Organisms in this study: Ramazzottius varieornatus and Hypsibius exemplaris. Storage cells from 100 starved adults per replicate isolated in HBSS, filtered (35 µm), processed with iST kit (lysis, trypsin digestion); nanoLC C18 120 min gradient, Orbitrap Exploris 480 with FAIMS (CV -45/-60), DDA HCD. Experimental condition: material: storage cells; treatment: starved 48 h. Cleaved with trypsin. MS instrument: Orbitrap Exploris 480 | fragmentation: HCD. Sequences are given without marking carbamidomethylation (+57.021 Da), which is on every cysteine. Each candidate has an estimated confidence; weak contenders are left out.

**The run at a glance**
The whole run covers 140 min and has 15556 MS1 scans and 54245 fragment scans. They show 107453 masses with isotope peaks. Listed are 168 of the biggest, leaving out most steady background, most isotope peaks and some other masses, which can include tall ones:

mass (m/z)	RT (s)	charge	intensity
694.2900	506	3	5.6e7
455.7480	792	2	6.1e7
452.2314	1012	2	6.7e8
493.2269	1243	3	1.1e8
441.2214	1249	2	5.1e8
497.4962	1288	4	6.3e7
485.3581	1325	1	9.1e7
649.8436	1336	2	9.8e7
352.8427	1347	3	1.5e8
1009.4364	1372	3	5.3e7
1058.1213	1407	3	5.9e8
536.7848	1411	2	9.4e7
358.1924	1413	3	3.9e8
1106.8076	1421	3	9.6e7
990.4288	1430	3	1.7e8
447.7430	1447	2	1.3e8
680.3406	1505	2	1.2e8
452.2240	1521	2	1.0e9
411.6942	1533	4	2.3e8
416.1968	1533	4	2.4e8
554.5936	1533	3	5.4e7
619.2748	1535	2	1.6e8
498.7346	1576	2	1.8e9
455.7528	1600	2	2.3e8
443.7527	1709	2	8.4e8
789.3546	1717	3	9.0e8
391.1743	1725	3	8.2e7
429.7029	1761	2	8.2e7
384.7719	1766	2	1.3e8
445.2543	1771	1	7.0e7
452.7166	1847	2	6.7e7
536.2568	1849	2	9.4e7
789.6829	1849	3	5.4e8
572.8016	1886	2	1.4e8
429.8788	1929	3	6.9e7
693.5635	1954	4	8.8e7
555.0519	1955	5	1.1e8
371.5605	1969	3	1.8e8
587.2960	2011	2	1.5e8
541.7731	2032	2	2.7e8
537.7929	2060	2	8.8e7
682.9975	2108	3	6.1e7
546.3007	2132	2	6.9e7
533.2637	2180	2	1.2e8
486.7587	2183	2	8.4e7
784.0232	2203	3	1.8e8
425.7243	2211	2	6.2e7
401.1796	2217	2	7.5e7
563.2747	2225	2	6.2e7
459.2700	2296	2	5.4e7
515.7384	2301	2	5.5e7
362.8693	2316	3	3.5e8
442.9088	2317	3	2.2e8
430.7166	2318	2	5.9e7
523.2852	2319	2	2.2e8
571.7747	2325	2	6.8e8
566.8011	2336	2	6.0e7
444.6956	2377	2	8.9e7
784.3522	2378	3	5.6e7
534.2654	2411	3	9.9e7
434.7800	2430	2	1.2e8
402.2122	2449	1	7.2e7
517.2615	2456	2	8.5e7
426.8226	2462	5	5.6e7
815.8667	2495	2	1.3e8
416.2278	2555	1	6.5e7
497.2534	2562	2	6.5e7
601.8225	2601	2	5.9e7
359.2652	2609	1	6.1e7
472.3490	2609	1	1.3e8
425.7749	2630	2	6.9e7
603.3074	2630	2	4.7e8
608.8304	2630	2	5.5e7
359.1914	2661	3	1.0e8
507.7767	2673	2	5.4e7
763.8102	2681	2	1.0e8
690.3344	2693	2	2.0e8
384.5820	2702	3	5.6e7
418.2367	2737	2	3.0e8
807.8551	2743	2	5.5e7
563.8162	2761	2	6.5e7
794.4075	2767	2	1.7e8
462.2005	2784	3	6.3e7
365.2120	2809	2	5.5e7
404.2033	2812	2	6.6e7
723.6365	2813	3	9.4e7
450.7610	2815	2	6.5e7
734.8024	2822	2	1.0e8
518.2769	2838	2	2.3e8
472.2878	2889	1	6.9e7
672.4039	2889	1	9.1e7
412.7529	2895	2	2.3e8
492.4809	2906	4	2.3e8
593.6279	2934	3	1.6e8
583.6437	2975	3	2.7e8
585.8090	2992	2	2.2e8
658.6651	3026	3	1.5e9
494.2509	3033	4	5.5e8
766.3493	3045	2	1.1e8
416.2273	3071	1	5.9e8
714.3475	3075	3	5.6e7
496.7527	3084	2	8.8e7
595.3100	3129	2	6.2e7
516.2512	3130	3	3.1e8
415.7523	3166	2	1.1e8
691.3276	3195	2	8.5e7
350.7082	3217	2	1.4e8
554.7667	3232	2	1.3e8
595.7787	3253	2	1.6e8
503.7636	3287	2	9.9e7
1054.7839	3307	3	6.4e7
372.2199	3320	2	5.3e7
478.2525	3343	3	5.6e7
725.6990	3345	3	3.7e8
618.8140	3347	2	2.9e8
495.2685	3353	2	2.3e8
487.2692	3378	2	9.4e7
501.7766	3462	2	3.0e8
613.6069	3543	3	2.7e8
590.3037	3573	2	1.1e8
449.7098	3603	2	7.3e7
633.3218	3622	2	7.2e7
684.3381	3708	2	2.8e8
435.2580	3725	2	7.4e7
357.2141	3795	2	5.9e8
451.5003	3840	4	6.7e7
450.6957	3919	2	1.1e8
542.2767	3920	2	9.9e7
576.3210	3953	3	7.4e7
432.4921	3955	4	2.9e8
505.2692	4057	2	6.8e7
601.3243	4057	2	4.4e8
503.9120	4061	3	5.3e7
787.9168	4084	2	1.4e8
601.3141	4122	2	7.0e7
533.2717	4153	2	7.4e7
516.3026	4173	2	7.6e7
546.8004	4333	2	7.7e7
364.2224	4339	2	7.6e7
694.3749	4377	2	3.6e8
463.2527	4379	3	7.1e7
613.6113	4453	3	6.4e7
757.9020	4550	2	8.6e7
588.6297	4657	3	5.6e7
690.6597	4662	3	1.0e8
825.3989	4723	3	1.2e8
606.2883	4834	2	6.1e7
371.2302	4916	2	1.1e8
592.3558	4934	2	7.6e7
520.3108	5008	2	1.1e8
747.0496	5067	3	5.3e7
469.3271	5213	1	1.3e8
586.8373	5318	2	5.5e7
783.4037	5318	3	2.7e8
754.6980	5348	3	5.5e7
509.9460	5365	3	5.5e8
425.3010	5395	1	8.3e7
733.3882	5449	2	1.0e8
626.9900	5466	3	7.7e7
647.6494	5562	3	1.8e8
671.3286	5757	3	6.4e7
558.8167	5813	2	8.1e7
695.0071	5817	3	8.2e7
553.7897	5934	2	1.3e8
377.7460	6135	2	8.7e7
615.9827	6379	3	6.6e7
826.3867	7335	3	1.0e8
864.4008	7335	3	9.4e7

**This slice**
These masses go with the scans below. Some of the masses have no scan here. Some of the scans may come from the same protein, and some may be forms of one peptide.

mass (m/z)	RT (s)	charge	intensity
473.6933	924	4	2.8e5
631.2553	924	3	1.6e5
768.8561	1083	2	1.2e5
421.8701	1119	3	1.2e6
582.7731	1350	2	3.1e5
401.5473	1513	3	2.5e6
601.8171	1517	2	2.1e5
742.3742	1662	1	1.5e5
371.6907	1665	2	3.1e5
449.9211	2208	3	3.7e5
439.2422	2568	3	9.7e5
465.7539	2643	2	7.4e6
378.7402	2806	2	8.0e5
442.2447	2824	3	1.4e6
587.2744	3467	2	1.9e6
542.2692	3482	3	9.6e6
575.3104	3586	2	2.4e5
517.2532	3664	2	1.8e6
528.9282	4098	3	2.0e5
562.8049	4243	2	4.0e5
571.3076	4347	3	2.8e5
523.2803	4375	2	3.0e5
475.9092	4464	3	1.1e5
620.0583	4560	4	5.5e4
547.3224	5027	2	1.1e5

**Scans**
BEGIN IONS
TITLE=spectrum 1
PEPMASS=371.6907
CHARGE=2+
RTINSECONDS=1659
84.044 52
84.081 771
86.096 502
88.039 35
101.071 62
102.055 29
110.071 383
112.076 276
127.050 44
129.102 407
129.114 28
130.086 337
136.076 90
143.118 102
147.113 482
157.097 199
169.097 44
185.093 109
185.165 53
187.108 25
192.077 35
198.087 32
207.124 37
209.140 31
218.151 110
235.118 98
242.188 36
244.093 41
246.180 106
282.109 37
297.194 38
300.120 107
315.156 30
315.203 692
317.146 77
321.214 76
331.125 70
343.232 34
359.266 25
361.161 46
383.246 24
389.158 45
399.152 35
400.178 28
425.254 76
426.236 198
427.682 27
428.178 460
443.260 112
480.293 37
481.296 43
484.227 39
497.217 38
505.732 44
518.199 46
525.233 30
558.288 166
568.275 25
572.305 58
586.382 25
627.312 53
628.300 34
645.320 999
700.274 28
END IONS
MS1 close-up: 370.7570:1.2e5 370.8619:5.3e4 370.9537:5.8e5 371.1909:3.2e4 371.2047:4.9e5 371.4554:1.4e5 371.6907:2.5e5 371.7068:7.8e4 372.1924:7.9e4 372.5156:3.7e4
Labelled peaks:
y_1 +K 147.11
y_2 +A 218.15
y_3 +P 315.20
y_4 +Q 443.26
y_5 +D 558.29
y_6 +S 645.32
b_2 +PS 185.09
b_3 +D 300.12
b_4 +Q 428.18
b_5 +P 525.23
y_1-H2O 129.10
y_1-NH3 130.09
y_3-H2O 297.19
y_4-H2O 425.25
y_4-NH3 426.24
y_6-H2O 627.31
y_6-NH3 628.30
b_3-H2O 282.11
a_2 157.10
PA internal 169.10
DQ internal 244.09
SDQ internal 331.13
imm(Q-NH3) 84.04
imm(K-NH3) 84.08
imm(D) 88.04
imm(Q) 101.07
Best match: PSDQPAK
Certainty: 99%
Protein: Calponin-homology (CH) domain-containing protein (RvY_00798-1, A0A1D1UEG4)

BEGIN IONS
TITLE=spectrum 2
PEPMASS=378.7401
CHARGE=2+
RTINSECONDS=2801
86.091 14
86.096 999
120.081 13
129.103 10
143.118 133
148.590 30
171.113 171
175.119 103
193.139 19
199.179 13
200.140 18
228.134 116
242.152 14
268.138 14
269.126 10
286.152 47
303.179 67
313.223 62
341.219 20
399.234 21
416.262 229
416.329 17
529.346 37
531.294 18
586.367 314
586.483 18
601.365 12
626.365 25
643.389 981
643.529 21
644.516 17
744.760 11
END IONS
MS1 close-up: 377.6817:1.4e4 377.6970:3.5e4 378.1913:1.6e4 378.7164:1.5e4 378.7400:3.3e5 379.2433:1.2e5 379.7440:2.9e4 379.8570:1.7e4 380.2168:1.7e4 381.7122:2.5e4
Labelled peaks:
y_1 +R 175.12
y_2 +Q 303.18
y_3 +L 416.26
y_4 +I 529.35
y_5 +G 586.37
y_6 +G 643.39
b_2 +LG 171.11
b_3 +G 228.13
b_4 +I 341.22
y_2-NH3 286.15
y_3-NH3 399.23
y_6-NH3 626.37
a_2 143.12
a_3 200.14
a_4 313.22
LQ internal 242.15
imm(L/I) 86.10
Best match: LGGILQR
Certainty: 99%
Protein: Calponin-homology (CH) domain-containing protein (RvY_00798-1, A0A1D1UEG4)

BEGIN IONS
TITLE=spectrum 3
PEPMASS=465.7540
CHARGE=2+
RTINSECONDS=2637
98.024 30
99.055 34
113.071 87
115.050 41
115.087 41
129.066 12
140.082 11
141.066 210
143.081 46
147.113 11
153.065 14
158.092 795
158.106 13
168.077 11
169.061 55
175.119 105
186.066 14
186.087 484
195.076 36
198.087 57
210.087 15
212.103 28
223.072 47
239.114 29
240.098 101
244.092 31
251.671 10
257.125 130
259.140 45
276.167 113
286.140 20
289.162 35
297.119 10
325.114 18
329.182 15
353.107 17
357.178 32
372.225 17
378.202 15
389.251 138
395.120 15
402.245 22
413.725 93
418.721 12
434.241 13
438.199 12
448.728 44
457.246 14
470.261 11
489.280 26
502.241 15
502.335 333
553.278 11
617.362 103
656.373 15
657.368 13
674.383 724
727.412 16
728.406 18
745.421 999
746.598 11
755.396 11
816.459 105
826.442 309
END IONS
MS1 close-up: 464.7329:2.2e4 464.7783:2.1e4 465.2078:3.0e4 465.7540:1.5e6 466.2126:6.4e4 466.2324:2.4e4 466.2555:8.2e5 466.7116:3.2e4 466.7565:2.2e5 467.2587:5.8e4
Labelled peaks:
y_1 +R 175.12
y_2 +T 276.17
y_3 +I 389.25
y_4 +L 502.34
y_4++ 251.67
y_5 +D 617.36
y_6 +G 674.38
y_7 +A 745.42
y_8 +A 816.46
b_2 +NA 186.09
b_3 +A 257.13
y_2-NH3 259.14
y_3-NH3 372.23
y_6-H2O 656.37
y_6-NH3++ 329.18
y_7-H2O 727.41
b_2-H2O 168.08
b_2-NH3 169.06
b_3-H2O 239.11
b_3-NH3 240.10
b_4-NH3 297.12
a_2 158.09
AA-CO internal 115.09
AG internal 129.07
AA internal 143.08
AGD internal 244.09
GDL internal 286.14
AGDL internal 357.18
Best match: NAAGDLITR
Certainty: 99%
Protein: Eukaryotic initiation factor 4A (RvY_12349, A0A1D1VJ68)

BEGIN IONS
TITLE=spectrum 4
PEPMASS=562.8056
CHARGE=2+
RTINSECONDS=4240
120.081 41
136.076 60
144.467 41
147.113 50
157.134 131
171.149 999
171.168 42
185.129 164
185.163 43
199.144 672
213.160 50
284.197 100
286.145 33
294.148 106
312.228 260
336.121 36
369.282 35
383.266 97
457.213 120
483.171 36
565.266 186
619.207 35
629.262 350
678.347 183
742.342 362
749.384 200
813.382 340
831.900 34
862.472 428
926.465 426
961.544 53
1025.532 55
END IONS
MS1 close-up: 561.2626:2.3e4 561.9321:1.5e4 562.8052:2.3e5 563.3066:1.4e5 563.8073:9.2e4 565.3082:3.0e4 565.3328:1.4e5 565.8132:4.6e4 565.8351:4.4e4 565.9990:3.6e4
Labelled peaks:
y_1 +K 147.11
y_2 +M[+15.9949] 294.15
y_3 +Y 457.21
y_5 +GD 629.26
y_6 +L 742.34
y_7 +A 813.38
y_8 +L 926.47
y_9 +V 1025.53
b_2 +VV 199.14
b_3 +L 312.23
b_4 +A 383.27
y_5-CH4SO 565.27
y_6-CH4SO 678.35
y_7-CH4SO 749.38
y_8-CH4SO 862.47
a_2 171.15
LA-CO internal 157.13
LA internal 185.13
VL-CO internal 185.16
VL internal 213.16
VLA internal 284.20
GDY internal 336.12
imm(Y) 136.08
Best match: VVLALGDYM[+15.9949]K
Certainty: 99%
Protein: Eukaryotic initiation factor 4A (RvY_12349, A0A1D1VJ68)

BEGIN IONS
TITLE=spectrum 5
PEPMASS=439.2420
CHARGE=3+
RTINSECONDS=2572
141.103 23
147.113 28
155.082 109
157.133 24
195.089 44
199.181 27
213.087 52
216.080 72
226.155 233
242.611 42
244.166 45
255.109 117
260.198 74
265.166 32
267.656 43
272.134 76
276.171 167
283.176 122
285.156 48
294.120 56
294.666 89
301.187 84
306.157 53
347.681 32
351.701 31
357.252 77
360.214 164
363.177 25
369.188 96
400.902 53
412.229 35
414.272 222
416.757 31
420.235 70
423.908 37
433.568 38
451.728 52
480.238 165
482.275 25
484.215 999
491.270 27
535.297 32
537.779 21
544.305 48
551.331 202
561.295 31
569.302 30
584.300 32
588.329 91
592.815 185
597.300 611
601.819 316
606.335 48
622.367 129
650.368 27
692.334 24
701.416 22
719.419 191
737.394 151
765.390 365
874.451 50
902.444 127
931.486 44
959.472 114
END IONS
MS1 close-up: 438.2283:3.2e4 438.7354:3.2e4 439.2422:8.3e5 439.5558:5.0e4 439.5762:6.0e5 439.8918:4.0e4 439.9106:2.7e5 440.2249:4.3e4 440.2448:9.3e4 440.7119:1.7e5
Labelled peaks:
y_2 +KI 260.20
y_3 +P 357.25
y_4 +G 414.27
y_5 +H 551.33
y_5++ 276.17
y_6 +A 622.37
y_7 +P 719.42
y_7++ 360.21
y_8++ +L 416.76
y_11+++ +RPD 400.90
b_2 +DR 272.13
b_3 +P 369.19
b_4 +D 484.22
b_4++ 242.61
b_5 +L 597.30
b_6++ +P 347.68
b_7 +A 765.39
b_8 +H 902.44
b_8++ 451.73
b_9 +G 959.47
b_9++ 480.24
b_11++ +PK 592.82
y_5-NH3++ 267.66
y_7-NH3++ 351.70
b_2-NH3 255.11
b_11-NH3++ 584.30
a_5 569.30
a_7 737.39
a_8 874.45
parent-NH3+++ 433.57
GP internal 155.08
HG internal 195.09
PD internal 213.09
PK internal 226.16
GPK internal 283.18
PAH internal 306.16
PAHG internal 363.18
HGPK internal 420.24
RPDL internal 482.28
PAHGPK internal 588.33
Best match: DRPDLPAHGPKI
Certainty: 99%
Protein: Calponin-homology (CH) domain-containing protein (RvY_00798-1, A0A1D1UEG4)

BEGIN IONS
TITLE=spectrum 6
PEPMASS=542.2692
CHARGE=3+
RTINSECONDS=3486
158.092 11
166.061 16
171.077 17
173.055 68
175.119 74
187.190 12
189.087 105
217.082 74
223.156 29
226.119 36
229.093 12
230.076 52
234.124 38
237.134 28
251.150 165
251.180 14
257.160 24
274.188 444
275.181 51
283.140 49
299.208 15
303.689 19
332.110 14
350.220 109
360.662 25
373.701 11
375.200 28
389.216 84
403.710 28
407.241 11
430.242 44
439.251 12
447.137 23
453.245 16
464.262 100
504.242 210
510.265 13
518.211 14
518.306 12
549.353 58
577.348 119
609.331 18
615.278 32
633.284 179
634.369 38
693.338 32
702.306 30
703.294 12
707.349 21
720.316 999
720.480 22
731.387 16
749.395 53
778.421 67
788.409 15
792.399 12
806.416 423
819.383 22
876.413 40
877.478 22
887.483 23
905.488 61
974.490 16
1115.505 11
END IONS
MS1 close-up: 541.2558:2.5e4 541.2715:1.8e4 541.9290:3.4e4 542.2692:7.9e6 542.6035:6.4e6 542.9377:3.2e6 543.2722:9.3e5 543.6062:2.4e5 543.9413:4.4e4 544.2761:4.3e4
Labelled peaks:
y_1 +R 175.12
y_2 +V 274.19
y_3 +D 389.22
y_4 +D 504.24
y_5 +E 633.28
y_6 +S 720.32
y_6++ 360.66
y_7 +V 819.38
y_8 +G 876.41
b_2 +LH 251.15
b_3 +V 350.22
b_4 +G 407.24
b_5 +G 464.26
b_6 +I 577.35
b_7 +G 634.37
b_8 +D 749.40
b_8++ 375.20
b_9 +G 806.42
b_9++ 403.71
b_10 +V 905.49
b_10++ 453.25
y_1-NH3 158.09
y_2-NH3 257.16
y_5-H2O 615.28
y_6-H2O 702.31
y_6-NH3 703.29
b_8-H2O 731.39
b_9-H2O 788.41
b_10-H2O 887.48
a_2 223.16
a_6 549.35
a_9 778.42
GD internal 173.06
SE-CO internal 189.09
SE internal 217.08
GDG internal 230.08
HV internal 237.13
SED internal 332.11
SEDD internal 447.14
Best match: LHVGGIGDGVSEDDVR
Certainty: 99%
Protein: Serine/arginine-rich splicing factor 2 (RvY_01407-4, A0A1D1UH42)

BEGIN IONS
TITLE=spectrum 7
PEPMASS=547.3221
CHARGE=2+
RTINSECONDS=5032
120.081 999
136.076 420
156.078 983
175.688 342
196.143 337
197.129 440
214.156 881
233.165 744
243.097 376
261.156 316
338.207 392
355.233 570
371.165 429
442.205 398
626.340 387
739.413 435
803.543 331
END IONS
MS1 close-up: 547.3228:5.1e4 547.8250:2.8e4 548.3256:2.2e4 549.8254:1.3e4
Labelled peaks:
y_1 +H 156.08
y_3 +SQ 371.17
y_4 +A 442.21
y_7 +LAL 739.41
b_3 +QLL 355.23
b_3-NH3 338.21
a_2 214.16
Best match: QLLLALASQH
Certainty: 80%
Protein: Annexin (RvY_06323-1, A0A1D1V163), if the peptide is right

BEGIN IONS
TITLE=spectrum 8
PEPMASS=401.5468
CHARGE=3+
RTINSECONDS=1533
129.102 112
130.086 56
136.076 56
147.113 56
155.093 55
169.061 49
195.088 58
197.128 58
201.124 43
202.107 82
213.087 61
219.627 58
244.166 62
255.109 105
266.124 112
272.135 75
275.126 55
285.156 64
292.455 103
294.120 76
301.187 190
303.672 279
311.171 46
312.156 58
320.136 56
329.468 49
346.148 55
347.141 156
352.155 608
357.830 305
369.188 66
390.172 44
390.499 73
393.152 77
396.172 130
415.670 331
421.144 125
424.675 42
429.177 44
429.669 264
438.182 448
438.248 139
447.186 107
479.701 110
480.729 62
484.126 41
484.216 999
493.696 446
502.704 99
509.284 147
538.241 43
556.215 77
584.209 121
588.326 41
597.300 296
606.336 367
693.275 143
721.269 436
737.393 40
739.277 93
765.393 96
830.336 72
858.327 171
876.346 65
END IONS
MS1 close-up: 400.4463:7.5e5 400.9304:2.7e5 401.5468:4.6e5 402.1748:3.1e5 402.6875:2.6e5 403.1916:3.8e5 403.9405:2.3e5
Against scan 5, the neutral mass is about 113.09 Da lighter. Recurring here: scan 5's b_2, b_3, b_4, b_5 and b_7. Shifted by that mass, divided by the ion's charge: that scan's y_2 to 147.11 (y_1 here), y_3 to 244.17 (y_2 here), y_4 to 301.19 (y_3 here), y_5 to 438.25 (y_4 here), y_5++ to 219.63 (y_4++ here).
Labelled peaks:
y_1 +K 147.11
y_2 +P 244.17
y_3 +G 301.19
y_4 +H 438.25
y_4++ 219.63
y_5 +A 509.28
y_6 +P 606.34
y_6++ 303.67
y_9+++ +PDL 311.17
b_2 +DR 272.14
b_3 +P 369.19
b_4 +D 484.22
b_5 +L 597.30
b_7 +PA 765.39
y_1-H2O 129.10
y_1-NH3 130.09
b_2-NH3 255.11
a_7 737.39
AHG internal 266.12
Best match: DRPDLPAHGPK
Certainty: 99%
Protein: Calponin-homology (CH) domain-containing protein (RvY_00798-1, A0A1D1UEG4)

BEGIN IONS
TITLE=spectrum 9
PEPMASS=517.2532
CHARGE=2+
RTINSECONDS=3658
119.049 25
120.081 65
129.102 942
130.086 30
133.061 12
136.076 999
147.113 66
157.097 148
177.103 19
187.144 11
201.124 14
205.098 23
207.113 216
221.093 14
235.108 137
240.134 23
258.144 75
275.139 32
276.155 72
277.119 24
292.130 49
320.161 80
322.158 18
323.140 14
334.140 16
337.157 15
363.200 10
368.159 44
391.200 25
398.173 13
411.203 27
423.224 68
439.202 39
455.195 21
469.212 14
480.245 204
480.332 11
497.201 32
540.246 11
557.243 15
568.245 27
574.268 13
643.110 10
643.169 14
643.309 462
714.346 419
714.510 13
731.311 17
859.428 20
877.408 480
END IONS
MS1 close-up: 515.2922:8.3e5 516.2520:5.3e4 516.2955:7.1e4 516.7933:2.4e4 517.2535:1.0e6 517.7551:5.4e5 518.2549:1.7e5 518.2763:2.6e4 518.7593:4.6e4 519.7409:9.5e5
Labelled peaks:
y_1 +K 147.11
y_2 +E 276.16
y_3 +F 423.22
y_4 +G 480.25
y_5 +Y 643.31
y_5++ 322.16
y_6 +A 714.35
y_7 +Y 877.41
b_2 +GV 157.10
b_3 +Y 320.16
b_4 +A 391.20
y_1-NH3 130.09
y_2-H2O 258.14
a_2 129.10
a_4 363.20
GF-CO internal 177.10
GF internal 205.10
YA-CO internal 207.11
YG internal 221.09
YA internal 235.11
FE internal 277.12
AYG internal 292.13
GFE internal 334.14
YGF internal 368.16
YAY internal 398.17
YAYG internal 455.20
YGFE internal 497.20
imm(F) 120.08
imm(Y) 136.08
Best match: GVYAYGFEK
Certainty: 99%
Protein: Eukaryotic initiation factor 4A (RvY_12349, A0A1D1VJ68)

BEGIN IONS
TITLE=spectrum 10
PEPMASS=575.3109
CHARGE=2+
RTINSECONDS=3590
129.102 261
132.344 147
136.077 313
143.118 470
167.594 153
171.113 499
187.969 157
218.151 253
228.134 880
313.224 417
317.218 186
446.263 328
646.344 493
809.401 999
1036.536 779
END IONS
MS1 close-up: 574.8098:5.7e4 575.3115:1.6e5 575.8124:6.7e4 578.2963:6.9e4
Labelled peaks:
y_2 +AK 218.15
y_3 +V 317.22
y_4 +E 446.26
y_6 +AE 646.34
y_7 +Y 809.40
y_10 +GGL 1036.54
b_2 +LG 171.11
b_3 +G 228.13
y_1-H2O 129.10
a_2 143.12
imm(Y) 136.08
Best match: LGGLYAEEVAK
Certainty: 99%
Protein: Uncharacterized protein (RvY_08692-1, A0A1D1VBD9)

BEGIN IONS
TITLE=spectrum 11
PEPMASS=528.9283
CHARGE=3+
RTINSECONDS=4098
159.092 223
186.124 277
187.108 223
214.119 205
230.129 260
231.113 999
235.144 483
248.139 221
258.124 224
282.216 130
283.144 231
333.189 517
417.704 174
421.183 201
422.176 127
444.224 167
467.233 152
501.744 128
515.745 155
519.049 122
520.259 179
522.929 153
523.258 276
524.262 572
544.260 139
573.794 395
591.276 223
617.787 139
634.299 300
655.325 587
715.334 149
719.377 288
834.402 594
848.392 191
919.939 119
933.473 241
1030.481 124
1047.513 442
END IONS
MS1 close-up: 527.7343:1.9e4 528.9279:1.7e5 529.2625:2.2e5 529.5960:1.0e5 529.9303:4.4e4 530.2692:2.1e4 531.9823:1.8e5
Labelled peaks:
y_2 +WK 333.19
y_4 +EE 591.28
y_5 +K 719.38
y_6 +D 834.40
y_6++ 417.70
y_7 +V 933.47
y_7++ 467.23
y_8 +N 1047.51
y_8++ 524.26
y_9++ +V 573.79
y_10++ +Y 655.33
y_3-H2O 444.22
y_8-NH3 1030.48
y_8-NH3++ 515.75
b_2-H2O 258.12
b_3-H2O 421.18
b_3-NH3 422.18
b_4-H2O 520.26
b_5-H2O 634.30
b_7-H2O 848.39
b_10-H2O++ 617.79
a_2 248.14
parent-H2O+++ 522.93
parent-NH3+++ 523.26
VN-CO internal 186.12
VN internal 214.12
imm(W) 159.09
Best match: QFYVNVDKEEWK
Certainty: 99%
Protein: Eukaryotic initiation factor 4A (RvY_12349, A0A1D1VJ68)

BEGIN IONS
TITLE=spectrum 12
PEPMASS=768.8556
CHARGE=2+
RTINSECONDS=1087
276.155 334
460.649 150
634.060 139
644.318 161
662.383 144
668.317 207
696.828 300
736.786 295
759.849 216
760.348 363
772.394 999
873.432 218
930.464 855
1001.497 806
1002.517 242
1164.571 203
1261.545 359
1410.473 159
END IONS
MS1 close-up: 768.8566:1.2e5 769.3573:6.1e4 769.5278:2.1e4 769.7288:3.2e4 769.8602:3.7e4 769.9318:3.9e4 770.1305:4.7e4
Labelled peaks:
y_2 +EK 276.16
y_6 772.39
y_7 +T 873.43
y_8 +G 930.46
y_9 +A 1001.50
y_10 +Y 1164.57
y_13++ +GGG 668.32
y_14++ +G 696.83
b_14 1261.55
parent-H2O++ 759.85
parent-NH3++ 760.35
Best match: SGGGGGYAGTPQRDEK
Certainty: 99%
Protein: Serine/arginine-rich splicing factor 2 (RvY_01407-4, A0A1D1UH42)

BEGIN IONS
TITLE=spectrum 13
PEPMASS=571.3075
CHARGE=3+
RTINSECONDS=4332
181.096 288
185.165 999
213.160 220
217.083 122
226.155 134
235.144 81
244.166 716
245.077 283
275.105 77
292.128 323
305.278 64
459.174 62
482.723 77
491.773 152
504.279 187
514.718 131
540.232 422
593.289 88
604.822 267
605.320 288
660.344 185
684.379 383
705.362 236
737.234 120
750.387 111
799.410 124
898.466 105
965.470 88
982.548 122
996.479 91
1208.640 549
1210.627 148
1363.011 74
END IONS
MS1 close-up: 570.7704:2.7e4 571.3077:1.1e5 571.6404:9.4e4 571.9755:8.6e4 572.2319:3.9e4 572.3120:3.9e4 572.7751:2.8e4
Labelled peaks:
y_2 +PK 244.17
y_8 982.55
y_8++ 491.77
y_12++ 750.39
b_2 +IV 213.16
b_4 +YQ 504.28
b_10 1208.64
b_10++ 604.82
y_2-H2O 226.16
y_11-NH3++ 660.34
b_8-H2O++ 482.72
a_2 185.17
YQ internal 292.13
PEHDIL internal 705.36
b_10++ M+1 605.32
Best match: IVYQPEHDILPYPK
Certainty: 90%
Protein: Uncharacterized protein (RvY_17285-1, A0A1D1W1L2)

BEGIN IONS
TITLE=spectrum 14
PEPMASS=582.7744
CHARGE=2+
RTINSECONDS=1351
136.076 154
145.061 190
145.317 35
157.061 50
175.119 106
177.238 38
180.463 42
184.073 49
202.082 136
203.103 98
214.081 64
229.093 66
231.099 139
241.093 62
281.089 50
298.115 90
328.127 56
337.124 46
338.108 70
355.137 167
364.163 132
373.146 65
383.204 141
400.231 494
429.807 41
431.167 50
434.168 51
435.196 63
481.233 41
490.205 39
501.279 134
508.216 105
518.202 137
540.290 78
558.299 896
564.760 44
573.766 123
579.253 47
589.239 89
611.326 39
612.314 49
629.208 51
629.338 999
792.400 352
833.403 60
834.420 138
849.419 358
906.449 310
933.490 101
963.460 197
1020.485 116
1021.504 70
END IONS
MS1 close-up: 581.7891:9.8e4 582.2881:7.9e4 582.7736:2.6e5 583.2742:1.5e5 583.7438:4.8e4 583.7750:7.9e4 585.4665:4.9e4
Against scan 12, the neutral mass is about 372.16 Da lighter. Moved by the same mass: that scan's y_6 to 400.23 (y_3 here), y_7 to 501.28 (y_4 here), y_8 to 558.30 (y_5 here), y_9 to 629.34 (y_6 here), y_10 to 792.40 (y_7 here).
Labelled peaks:
y_1 +R 175.12
y_3 +PQ 400.23
y_4 +T 501.28
y_5 +G 558.30
y_6 +A 629.34
y_7 +Y 792.40
y_8 +G 849.42
y_9 +G 906.45
y_10 +G 963.46
y_11 +G 1020.49
b_2 +SG 145.06
b_3 +G 202.08
b_6 +GGG 373.15
y_3-NH3 383.20
y_5-H2O 540.29
y_6-H2O 611.33
y_6-NH3 612.31
b_3-H2O 184.07
b_4-H2O 241.09
b_5-H2O 298.12
b_6-H2O 355.14
b_7-H2O 518.20
b_8-H2O 589.24
parent-H2O++ 573.77
GGGG internal 229.09
imm(Y) 136.08
Best match: SGGGGGYAGTPQR
Certainty: 99%
Protein: Serine/arginine-rich splicing factor 2 (RvY_01407-4, A0A1D1UH42)

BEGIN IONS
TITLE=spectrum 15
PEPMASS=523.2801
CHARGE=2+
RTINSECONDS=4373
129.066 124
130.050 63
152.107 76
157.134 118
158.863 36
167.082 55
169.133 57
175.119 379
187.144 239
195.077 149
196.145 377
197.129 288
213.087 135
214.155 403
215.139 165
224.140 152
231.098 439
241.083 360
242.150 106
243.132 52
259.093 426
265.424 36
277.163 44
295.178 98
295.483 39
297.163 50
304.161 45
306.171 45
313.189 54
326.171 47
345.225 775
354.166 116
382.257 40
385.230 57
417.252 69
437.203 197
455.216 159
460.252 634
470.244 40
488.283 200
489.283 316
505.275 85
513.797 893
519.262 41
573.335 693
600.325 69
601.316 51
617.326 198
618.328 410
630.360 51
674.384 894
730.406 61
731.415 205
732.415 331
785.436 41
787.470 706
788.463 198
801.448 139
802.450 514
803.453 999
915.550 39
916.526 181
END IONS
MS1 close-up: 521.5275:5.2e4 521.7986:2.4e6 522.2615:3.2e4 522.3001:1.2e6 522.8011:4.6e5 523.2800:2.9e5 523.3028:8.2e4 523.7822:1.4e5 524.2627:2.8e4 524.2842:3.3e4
Labelled peaks:
y_1 +R 175.12
y_3 +GI 345.23
y_4 +D 460.25
y_5 +L 573.34
y_6 +T 674.38
y_7 +L 787.47
b_2 +EE 259.09
y_7-H2O++ 385.23
b_2-H2O 241.08
b_3-H2O 354.17
b_4-H2O 455.22
a_2 231.10
LT-CO internal 187.14
LT-H2O internal 197.13
LT internal 215.14
EL internal 243.13
Best match: EELTLDGIR
Certainty: 99%
Protein: Eukaryotic initiation factor 4A (RvY_12349, A0A1D1VJ68)
Probable co-eluting peptide: QLALEALER, charge 2, m/z 521.80; its peaks: b_2 242.15, y_2 304.16, b_3 313.19, y_4 488.28, y_5 617.33, y_6 730.41, y_7 801.45

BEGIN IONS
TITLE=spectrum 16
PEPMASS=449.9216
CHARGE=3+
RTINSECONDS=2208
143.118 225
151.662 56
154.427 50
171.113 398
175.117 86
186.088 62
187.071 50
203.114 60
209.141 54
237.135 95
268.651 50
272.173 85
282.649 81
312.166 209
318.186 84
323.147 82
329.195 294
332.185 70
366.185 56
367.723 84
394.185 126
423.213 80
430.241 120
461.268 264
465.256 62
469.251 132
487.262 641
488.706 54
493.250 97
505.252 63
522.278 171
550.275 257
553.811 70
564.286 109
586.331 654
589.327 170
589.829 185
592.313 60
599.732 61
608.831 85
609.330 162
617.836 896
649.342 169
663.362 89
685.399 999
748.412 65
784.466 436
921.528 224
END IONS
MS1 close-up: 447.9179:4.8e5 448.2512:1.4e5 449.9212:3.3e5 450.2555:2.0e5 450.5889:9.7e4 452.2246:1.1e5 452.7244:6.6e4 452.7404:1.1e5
Labelled peaks:
y_1 +R 175.12
y_3 +PG 329.20
y_4 +T 430.24
y_5 +G 487.26
y_6 +V 586.33
y_7 +V 685.40
y_8 +V 784.47
y_9 +H 921.53
y_9++ 461.27
y_11++ +GQ 553.81
y_12++ +A 589.33
y_13++ +G 617.84
b_2 +LG 171.11
b_6 564.29
b_6++ 282.65
b_7 +V 663.36
b_7++ 332.19
y_3-NH3 312.17
y_5-H2O 469.25
y_13-H2O++ 608.83
y_13-NH3++ 609.33
a_2 143.12
GQ internal 186.09
HV-CO internal 209.14
HV internal 237.14
GQH internal 323.15
AGQH internal 394.19
y_12++ M+1 589.83
Best match: LGAGQHVVVGTPGR
Certainty: 99%
Protein: Eukaryotic initiation factor 4A (RvY_12349, A0A1D1VJ68)

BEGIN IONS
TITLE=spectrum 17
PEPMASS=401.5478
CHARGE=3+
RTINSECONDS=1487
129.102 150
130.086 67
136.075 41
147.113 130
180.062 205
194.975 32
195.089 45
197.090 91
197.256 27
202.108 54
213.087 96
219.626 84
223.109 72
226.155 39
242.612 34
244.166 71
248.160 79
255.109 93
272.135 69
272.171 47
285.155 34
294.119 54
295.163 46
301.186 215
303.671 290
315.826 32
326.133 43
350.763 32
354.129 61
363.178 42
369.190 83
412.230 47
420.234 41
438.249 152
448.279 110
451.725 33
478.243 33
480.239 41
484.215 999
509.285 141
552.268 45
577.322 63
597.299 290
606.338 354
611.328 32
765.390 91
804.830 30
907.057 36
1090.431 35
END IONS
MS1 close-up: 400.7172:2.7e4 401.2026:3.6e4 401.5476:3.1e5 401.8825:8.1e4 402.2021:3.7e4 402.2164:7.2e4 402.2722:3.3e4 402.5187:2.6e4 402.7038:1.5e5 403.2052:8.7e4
Same precursor as scan 8. Recurring here: that scan's y_1, y_2, y_3, y_4, y_4++, y_5, y_6 and y_6++.
Labelled peaks:
y_1 +K 147.11
y_2 +P 244.17
y_3 +G 301.19
y_4 +H 438.25
y_4++ 219.63
y_5 +A 509.29
y_6 +P 606.34
y_6++ 303.67
b_2 +DR 272.14
b_3 +P 369.19
b_4 +D 484.22
b_4++ 242.61
b_5 +L 597.30
b_7 +PA 765.39
b_8++ +H 451.73
b_9++ +G 480.24
y_1-H2O 129.10
y_1-NH3 130.09
y_2-H2O 226.16
y_4-H2O 420.23
y_6-NH3++ 295.16
b_2-NH3 255.11
HG internal 195.09
PD internal 213.09
PAHG internal 363.18
Best match: DRPDLPAHGPK
Certainty: 99%
Protein: Calponin-homology (CH) domain-containing protein (RvY_00798-1, A0A1D1UEG4)

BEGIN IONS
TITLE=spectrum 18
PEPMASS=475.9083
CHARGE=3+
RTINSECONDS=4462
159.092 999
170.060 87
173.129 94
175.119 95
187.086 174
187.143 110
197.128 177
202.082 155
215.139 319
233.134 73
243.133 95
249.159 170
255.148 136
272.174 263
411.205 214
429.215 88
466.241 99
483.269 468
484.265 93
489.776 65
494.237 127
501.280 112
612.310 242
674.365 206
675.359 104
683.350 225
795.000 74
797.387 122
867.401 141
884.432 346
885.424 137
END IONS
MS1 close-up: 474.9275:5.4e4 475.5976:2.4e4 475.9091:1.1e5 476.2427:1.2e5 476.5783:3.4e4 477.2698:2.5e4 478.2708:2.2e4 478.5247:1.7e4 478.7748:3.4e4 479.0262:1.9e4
Labelled peaks:
y_1 +R 175.12
y_2 +P 272.17
y_4 +QT[-18.0106] 483.27
y_5 +E 612.31
y_6 +A 683.35
y_7 +N 797.39
y_8 +S 884.43
b_2 +EL 243.13
b_3 +W 429.22
y_2-NH3 255.15
y_4-NH3 466.24
y_4-H2O++ 233.13
y_8-NH3 867.40
b_3-H2O 411.21
a_2 215.14
SN internal 202.08
imm(W) 159.09
Best match: ELWLSNAEQT[-18.0106]PR
Certainty: 75%
Runners-up: ELWLSNAE[-18.0106]QTPR [10%]
Protein: Serine/arginine-rich splicing factor 2 (RvY_01407-4, A0A1D1UH42)

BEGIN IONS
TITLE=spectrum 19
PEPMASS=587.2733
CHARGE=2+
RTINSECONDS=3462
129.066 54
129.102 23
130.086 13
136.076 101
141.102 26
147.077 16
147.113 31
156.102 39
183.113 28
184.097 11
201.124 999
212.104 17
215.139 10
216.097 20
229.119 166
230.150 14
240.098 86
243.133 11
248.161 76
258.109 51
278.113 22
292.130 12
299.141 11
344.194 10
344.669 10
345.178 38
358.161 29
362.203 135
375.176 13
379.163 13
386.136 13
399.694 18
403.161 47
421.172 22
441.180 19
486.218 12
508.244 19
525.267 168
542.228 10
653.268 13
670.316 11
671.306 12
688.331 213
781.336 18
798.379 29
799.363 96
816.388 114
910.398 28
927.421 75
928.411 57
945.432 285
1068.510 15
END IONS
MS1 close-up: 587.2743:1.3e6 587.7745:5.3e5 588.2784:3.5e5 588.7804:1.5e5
Labelled peaks:
y_1 +K 147.11
y_2 +T 248.16
y_3 +N 362.20
y_4 +Y 525.27
y_5 +Y 688.33
y_5++ 344.67
y_6 +Q 816.39
y_7 +E 945.43
b_2 +DI 229.12
b_3 +E 358.16
b_4 +Q 486.22
y_1-H2O 129.10
y_1-NH3 130.09
y_2-H2O 230.15
y_3-H2O 344.19
y_3-NH3 345.18
y_4-NH3 508.24
y_5-H2O 670.32
y_5-NH3 671.31
y_6-H2O 798.38
y_6-NH3 799.36
y_6-H2O++ 399.69
y_7-H2O 927.42
y_7-NH3 928.41
a_2 201.12
IE-CO internal 215.14
NT internal 216.10
EQ-H2O internal 240.10
IE internal 243.13
EQ internal 258.11
YN internal 278.11
QY internal 292.13
YNT internal 379.16
EQY-H2O internal 403.16
EQY internal 421.17
YYN internal 441.18
YYNT internal 542.23
imm(Y) 136.08
Best match: DIEQYYNTK
Certainty: 99%
Protein: Eukaryotic initiation factor 4A (RvY_12349, A0A1D1VJ68)

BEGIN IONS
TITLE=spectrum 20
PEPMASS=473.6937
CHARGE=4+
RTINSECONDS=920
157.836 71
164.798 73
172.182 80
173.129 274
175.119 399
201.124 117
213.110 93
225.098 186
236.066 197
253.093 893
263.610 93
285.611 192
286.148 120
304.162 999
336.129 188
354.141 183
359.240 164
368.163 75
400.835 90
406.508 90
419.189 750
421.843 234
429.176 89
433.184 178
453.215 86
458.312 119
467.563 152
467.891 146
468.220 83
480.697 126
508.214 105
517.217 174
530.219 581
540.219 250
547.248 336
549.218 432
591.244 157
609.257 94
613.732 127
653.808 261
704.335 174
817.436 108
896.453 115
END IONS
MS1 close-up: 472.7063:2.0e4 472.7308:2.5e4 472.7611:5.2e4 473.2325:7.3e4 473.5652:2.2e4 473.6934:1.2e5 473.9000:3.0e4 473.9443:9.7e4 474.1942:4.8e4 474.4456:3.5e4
Labelled peaks:
y_1 +R 175.12
y_2 +E 304.16
y_3 +D 419.19
y_4 +Q 547.25
b_2 +DH 253.09
b_3 +T 354.14
b_10++ 549.22
y_2-H2O 286.15
y_4-NH3 530.22
b_3-H2O 336.13
b_6-H2O 609.26
b_10-H2O++ 540.22
b_11-H2O++ 613.73
a_2 225.10
TV-CO internal 173.13
TV internal 201.12
Best match: DHTVSSM[+15.9949]HADM[+15.9949]TQDER
Certainty: 98%
Protein: Eukaryotic initiation factor 4A (RvY_12349, A0A1D1VJ68)

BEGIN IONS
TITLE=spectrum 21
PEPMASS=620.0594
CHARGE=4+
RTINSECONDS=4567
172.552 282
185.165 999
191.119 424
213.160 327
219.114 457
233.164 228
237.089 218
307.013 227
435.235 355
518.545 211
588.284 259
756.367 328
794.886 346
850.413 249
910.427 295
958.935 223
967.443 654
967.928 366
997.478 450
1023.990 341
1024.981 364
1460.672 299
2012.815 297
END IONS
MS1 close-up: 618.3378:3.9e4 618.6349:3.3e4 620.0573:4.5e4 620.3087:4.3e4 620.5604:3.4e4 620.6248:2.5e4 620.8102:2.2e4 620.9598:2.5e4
Labelled peaks:
y_3 +PYR 435.24
y_8 850.41
y_9 +F 997.48
y_13 1460.67
y_14++ +K 794.89
y_17++ +DTE 967.44
y_18++ +I 1023.99
b_2 +VI 213.16
y_17-NH3++ 958.94
a_2 185.17
AF-CO internal 191.12
AF internal 219.11
Best match: VIAFIDTEKPNHDFGGDSVPYR
Certainty: 90%
Protein: Uncharacterized protein (RvY_00337-1, A0A1D1UGJ2)

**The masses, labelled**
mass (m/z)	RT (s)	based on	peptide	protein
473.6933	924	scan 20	DHTVSSM[+15.9949]HADM[+15.9949]TQDER	Eukaryotic initiation factor 4A (A0A1D1VJ68)
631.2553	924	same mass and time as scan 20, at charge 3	DHTVSSM[+15.9949]HADM[+15.9949]TQDER	Eukaryotic initiation factor 4A (A0A1D1VJ68)
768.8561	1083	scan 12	SGGGGGYAGTPQRDEK	Serine/arginine-rich splicing factor 2 (A0A1D1UH42)
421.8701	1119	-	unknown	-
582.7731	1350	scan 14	SGGGGGYAGTPQR	Serine/arginine-rich splicing factor 2 (A0A1D1UH42)
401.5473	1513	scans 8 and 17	DRPDLPAHGPK	Calponin-homology (CH) domain-containing protein (A0A1D1UEG4)
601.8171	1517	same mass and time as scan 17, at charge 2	DRPDLPAHGPK	Calponin-homology (CH) domain-containing protein (A0A1D1UEG4)
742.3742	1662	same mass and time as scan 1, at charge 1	PSDQPAK	Calponin-homology (CH) domain-containing protein (A0A1D1UEG4)
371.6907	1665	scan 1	PSDQPAK	Calponin-homology (CH) domain-containing protein (A0A1D1UEG4)
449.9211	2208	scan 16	LGAGQHVVVGTPGR	Eukaryotic initiation factor 4A (A0A1D1VJ68)
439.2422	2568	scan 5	DRPDLPAHGPKI	Calponin-homology (CH) domain-containing protein (A0A1D1UEG4)
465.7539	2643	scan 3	NAAGDLITR	Eukaryotic initiation factor 4A (A0A1D1VJ68)
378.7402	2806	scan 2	LGGILQR	Calponin-homology (CH) domain-containing protein (A0A1D1UEG4)
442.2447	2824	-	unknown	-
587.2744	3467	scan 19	DIEQYYNTK	Eukaryotic initiation factor 4A (A0A1D1VJ68)
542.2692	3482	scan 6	LHVGGIGDGVSEDDVR	Serine/arginine-rich splicing factor 2 (A0A1D1UH42)
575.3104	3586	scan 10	LGGLYAEEVAK	Uncharacterized protein (A0A1D1VBD9)
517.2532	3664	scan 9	GVYAYGFEK	Eukaryotic initiation factor 4A (A0A1D1VJ68)
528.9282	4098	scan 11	QFYVNVDKEEWK	Eukaryotic initiation factor 4A (A0A1D1VJ68)
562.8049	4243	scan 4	VVLALGDYM[+15.9949]K	Eukaryotic initiation factor 4A (A0A1D1VJ68)
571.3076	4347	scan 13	IVYQPEHDILPYPK	Uncharacterized protein (A0A1D1W1L2)
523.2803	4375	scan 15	EELTLDGIR	Eukaryotic initiation factor 4A (A0A1D1VJ68)
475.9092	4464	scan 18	ELWLSNAEQT[-18.0106]PR (site uncertain)	Serine/arginine-rich splicing factor 2 (A0A1D1UH42)
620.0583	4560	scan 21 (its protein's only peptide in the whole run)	VIAFIDTEKPNHDFGGDSVPYR	Uncharacterized protein (A0A1D1UGJ2) (rests on one peptide)
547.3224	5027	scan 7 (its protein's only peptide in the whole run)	QLLLALASQH (uncertain)	Annexin (A0A1D1V163), if the peptide is right (rests on one peptide)

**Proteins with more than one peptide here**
- Scans 1, 2, 5, 8 and 17: 4 peptides of Calponin-homology (CH) domain-containing protein (RvY_00798-1, A0A1D1UEG4). These scans cover residues 61-67 and 111-129 of its 129 residues.
- Scans 3, 4, 9, 11, 15, 16, 19 and 20: 8 peptides of Eukaryotic initiation factor 4A (RvY_12349, A0A1D1VJ68). These scans cover residues 22-30, 59-67, 132-141, 160-173, 251-271, 308-323 and 398-406 of its 418 residues.
- Scans 6, 12, 14 and 18: 4 peptides of Serine/arginine-rich splicing factor 2 (RvY_01407-4, A0A1D1UH42). These scans cover residues 14-29, 35-50 and 61-72 of its 234 residues.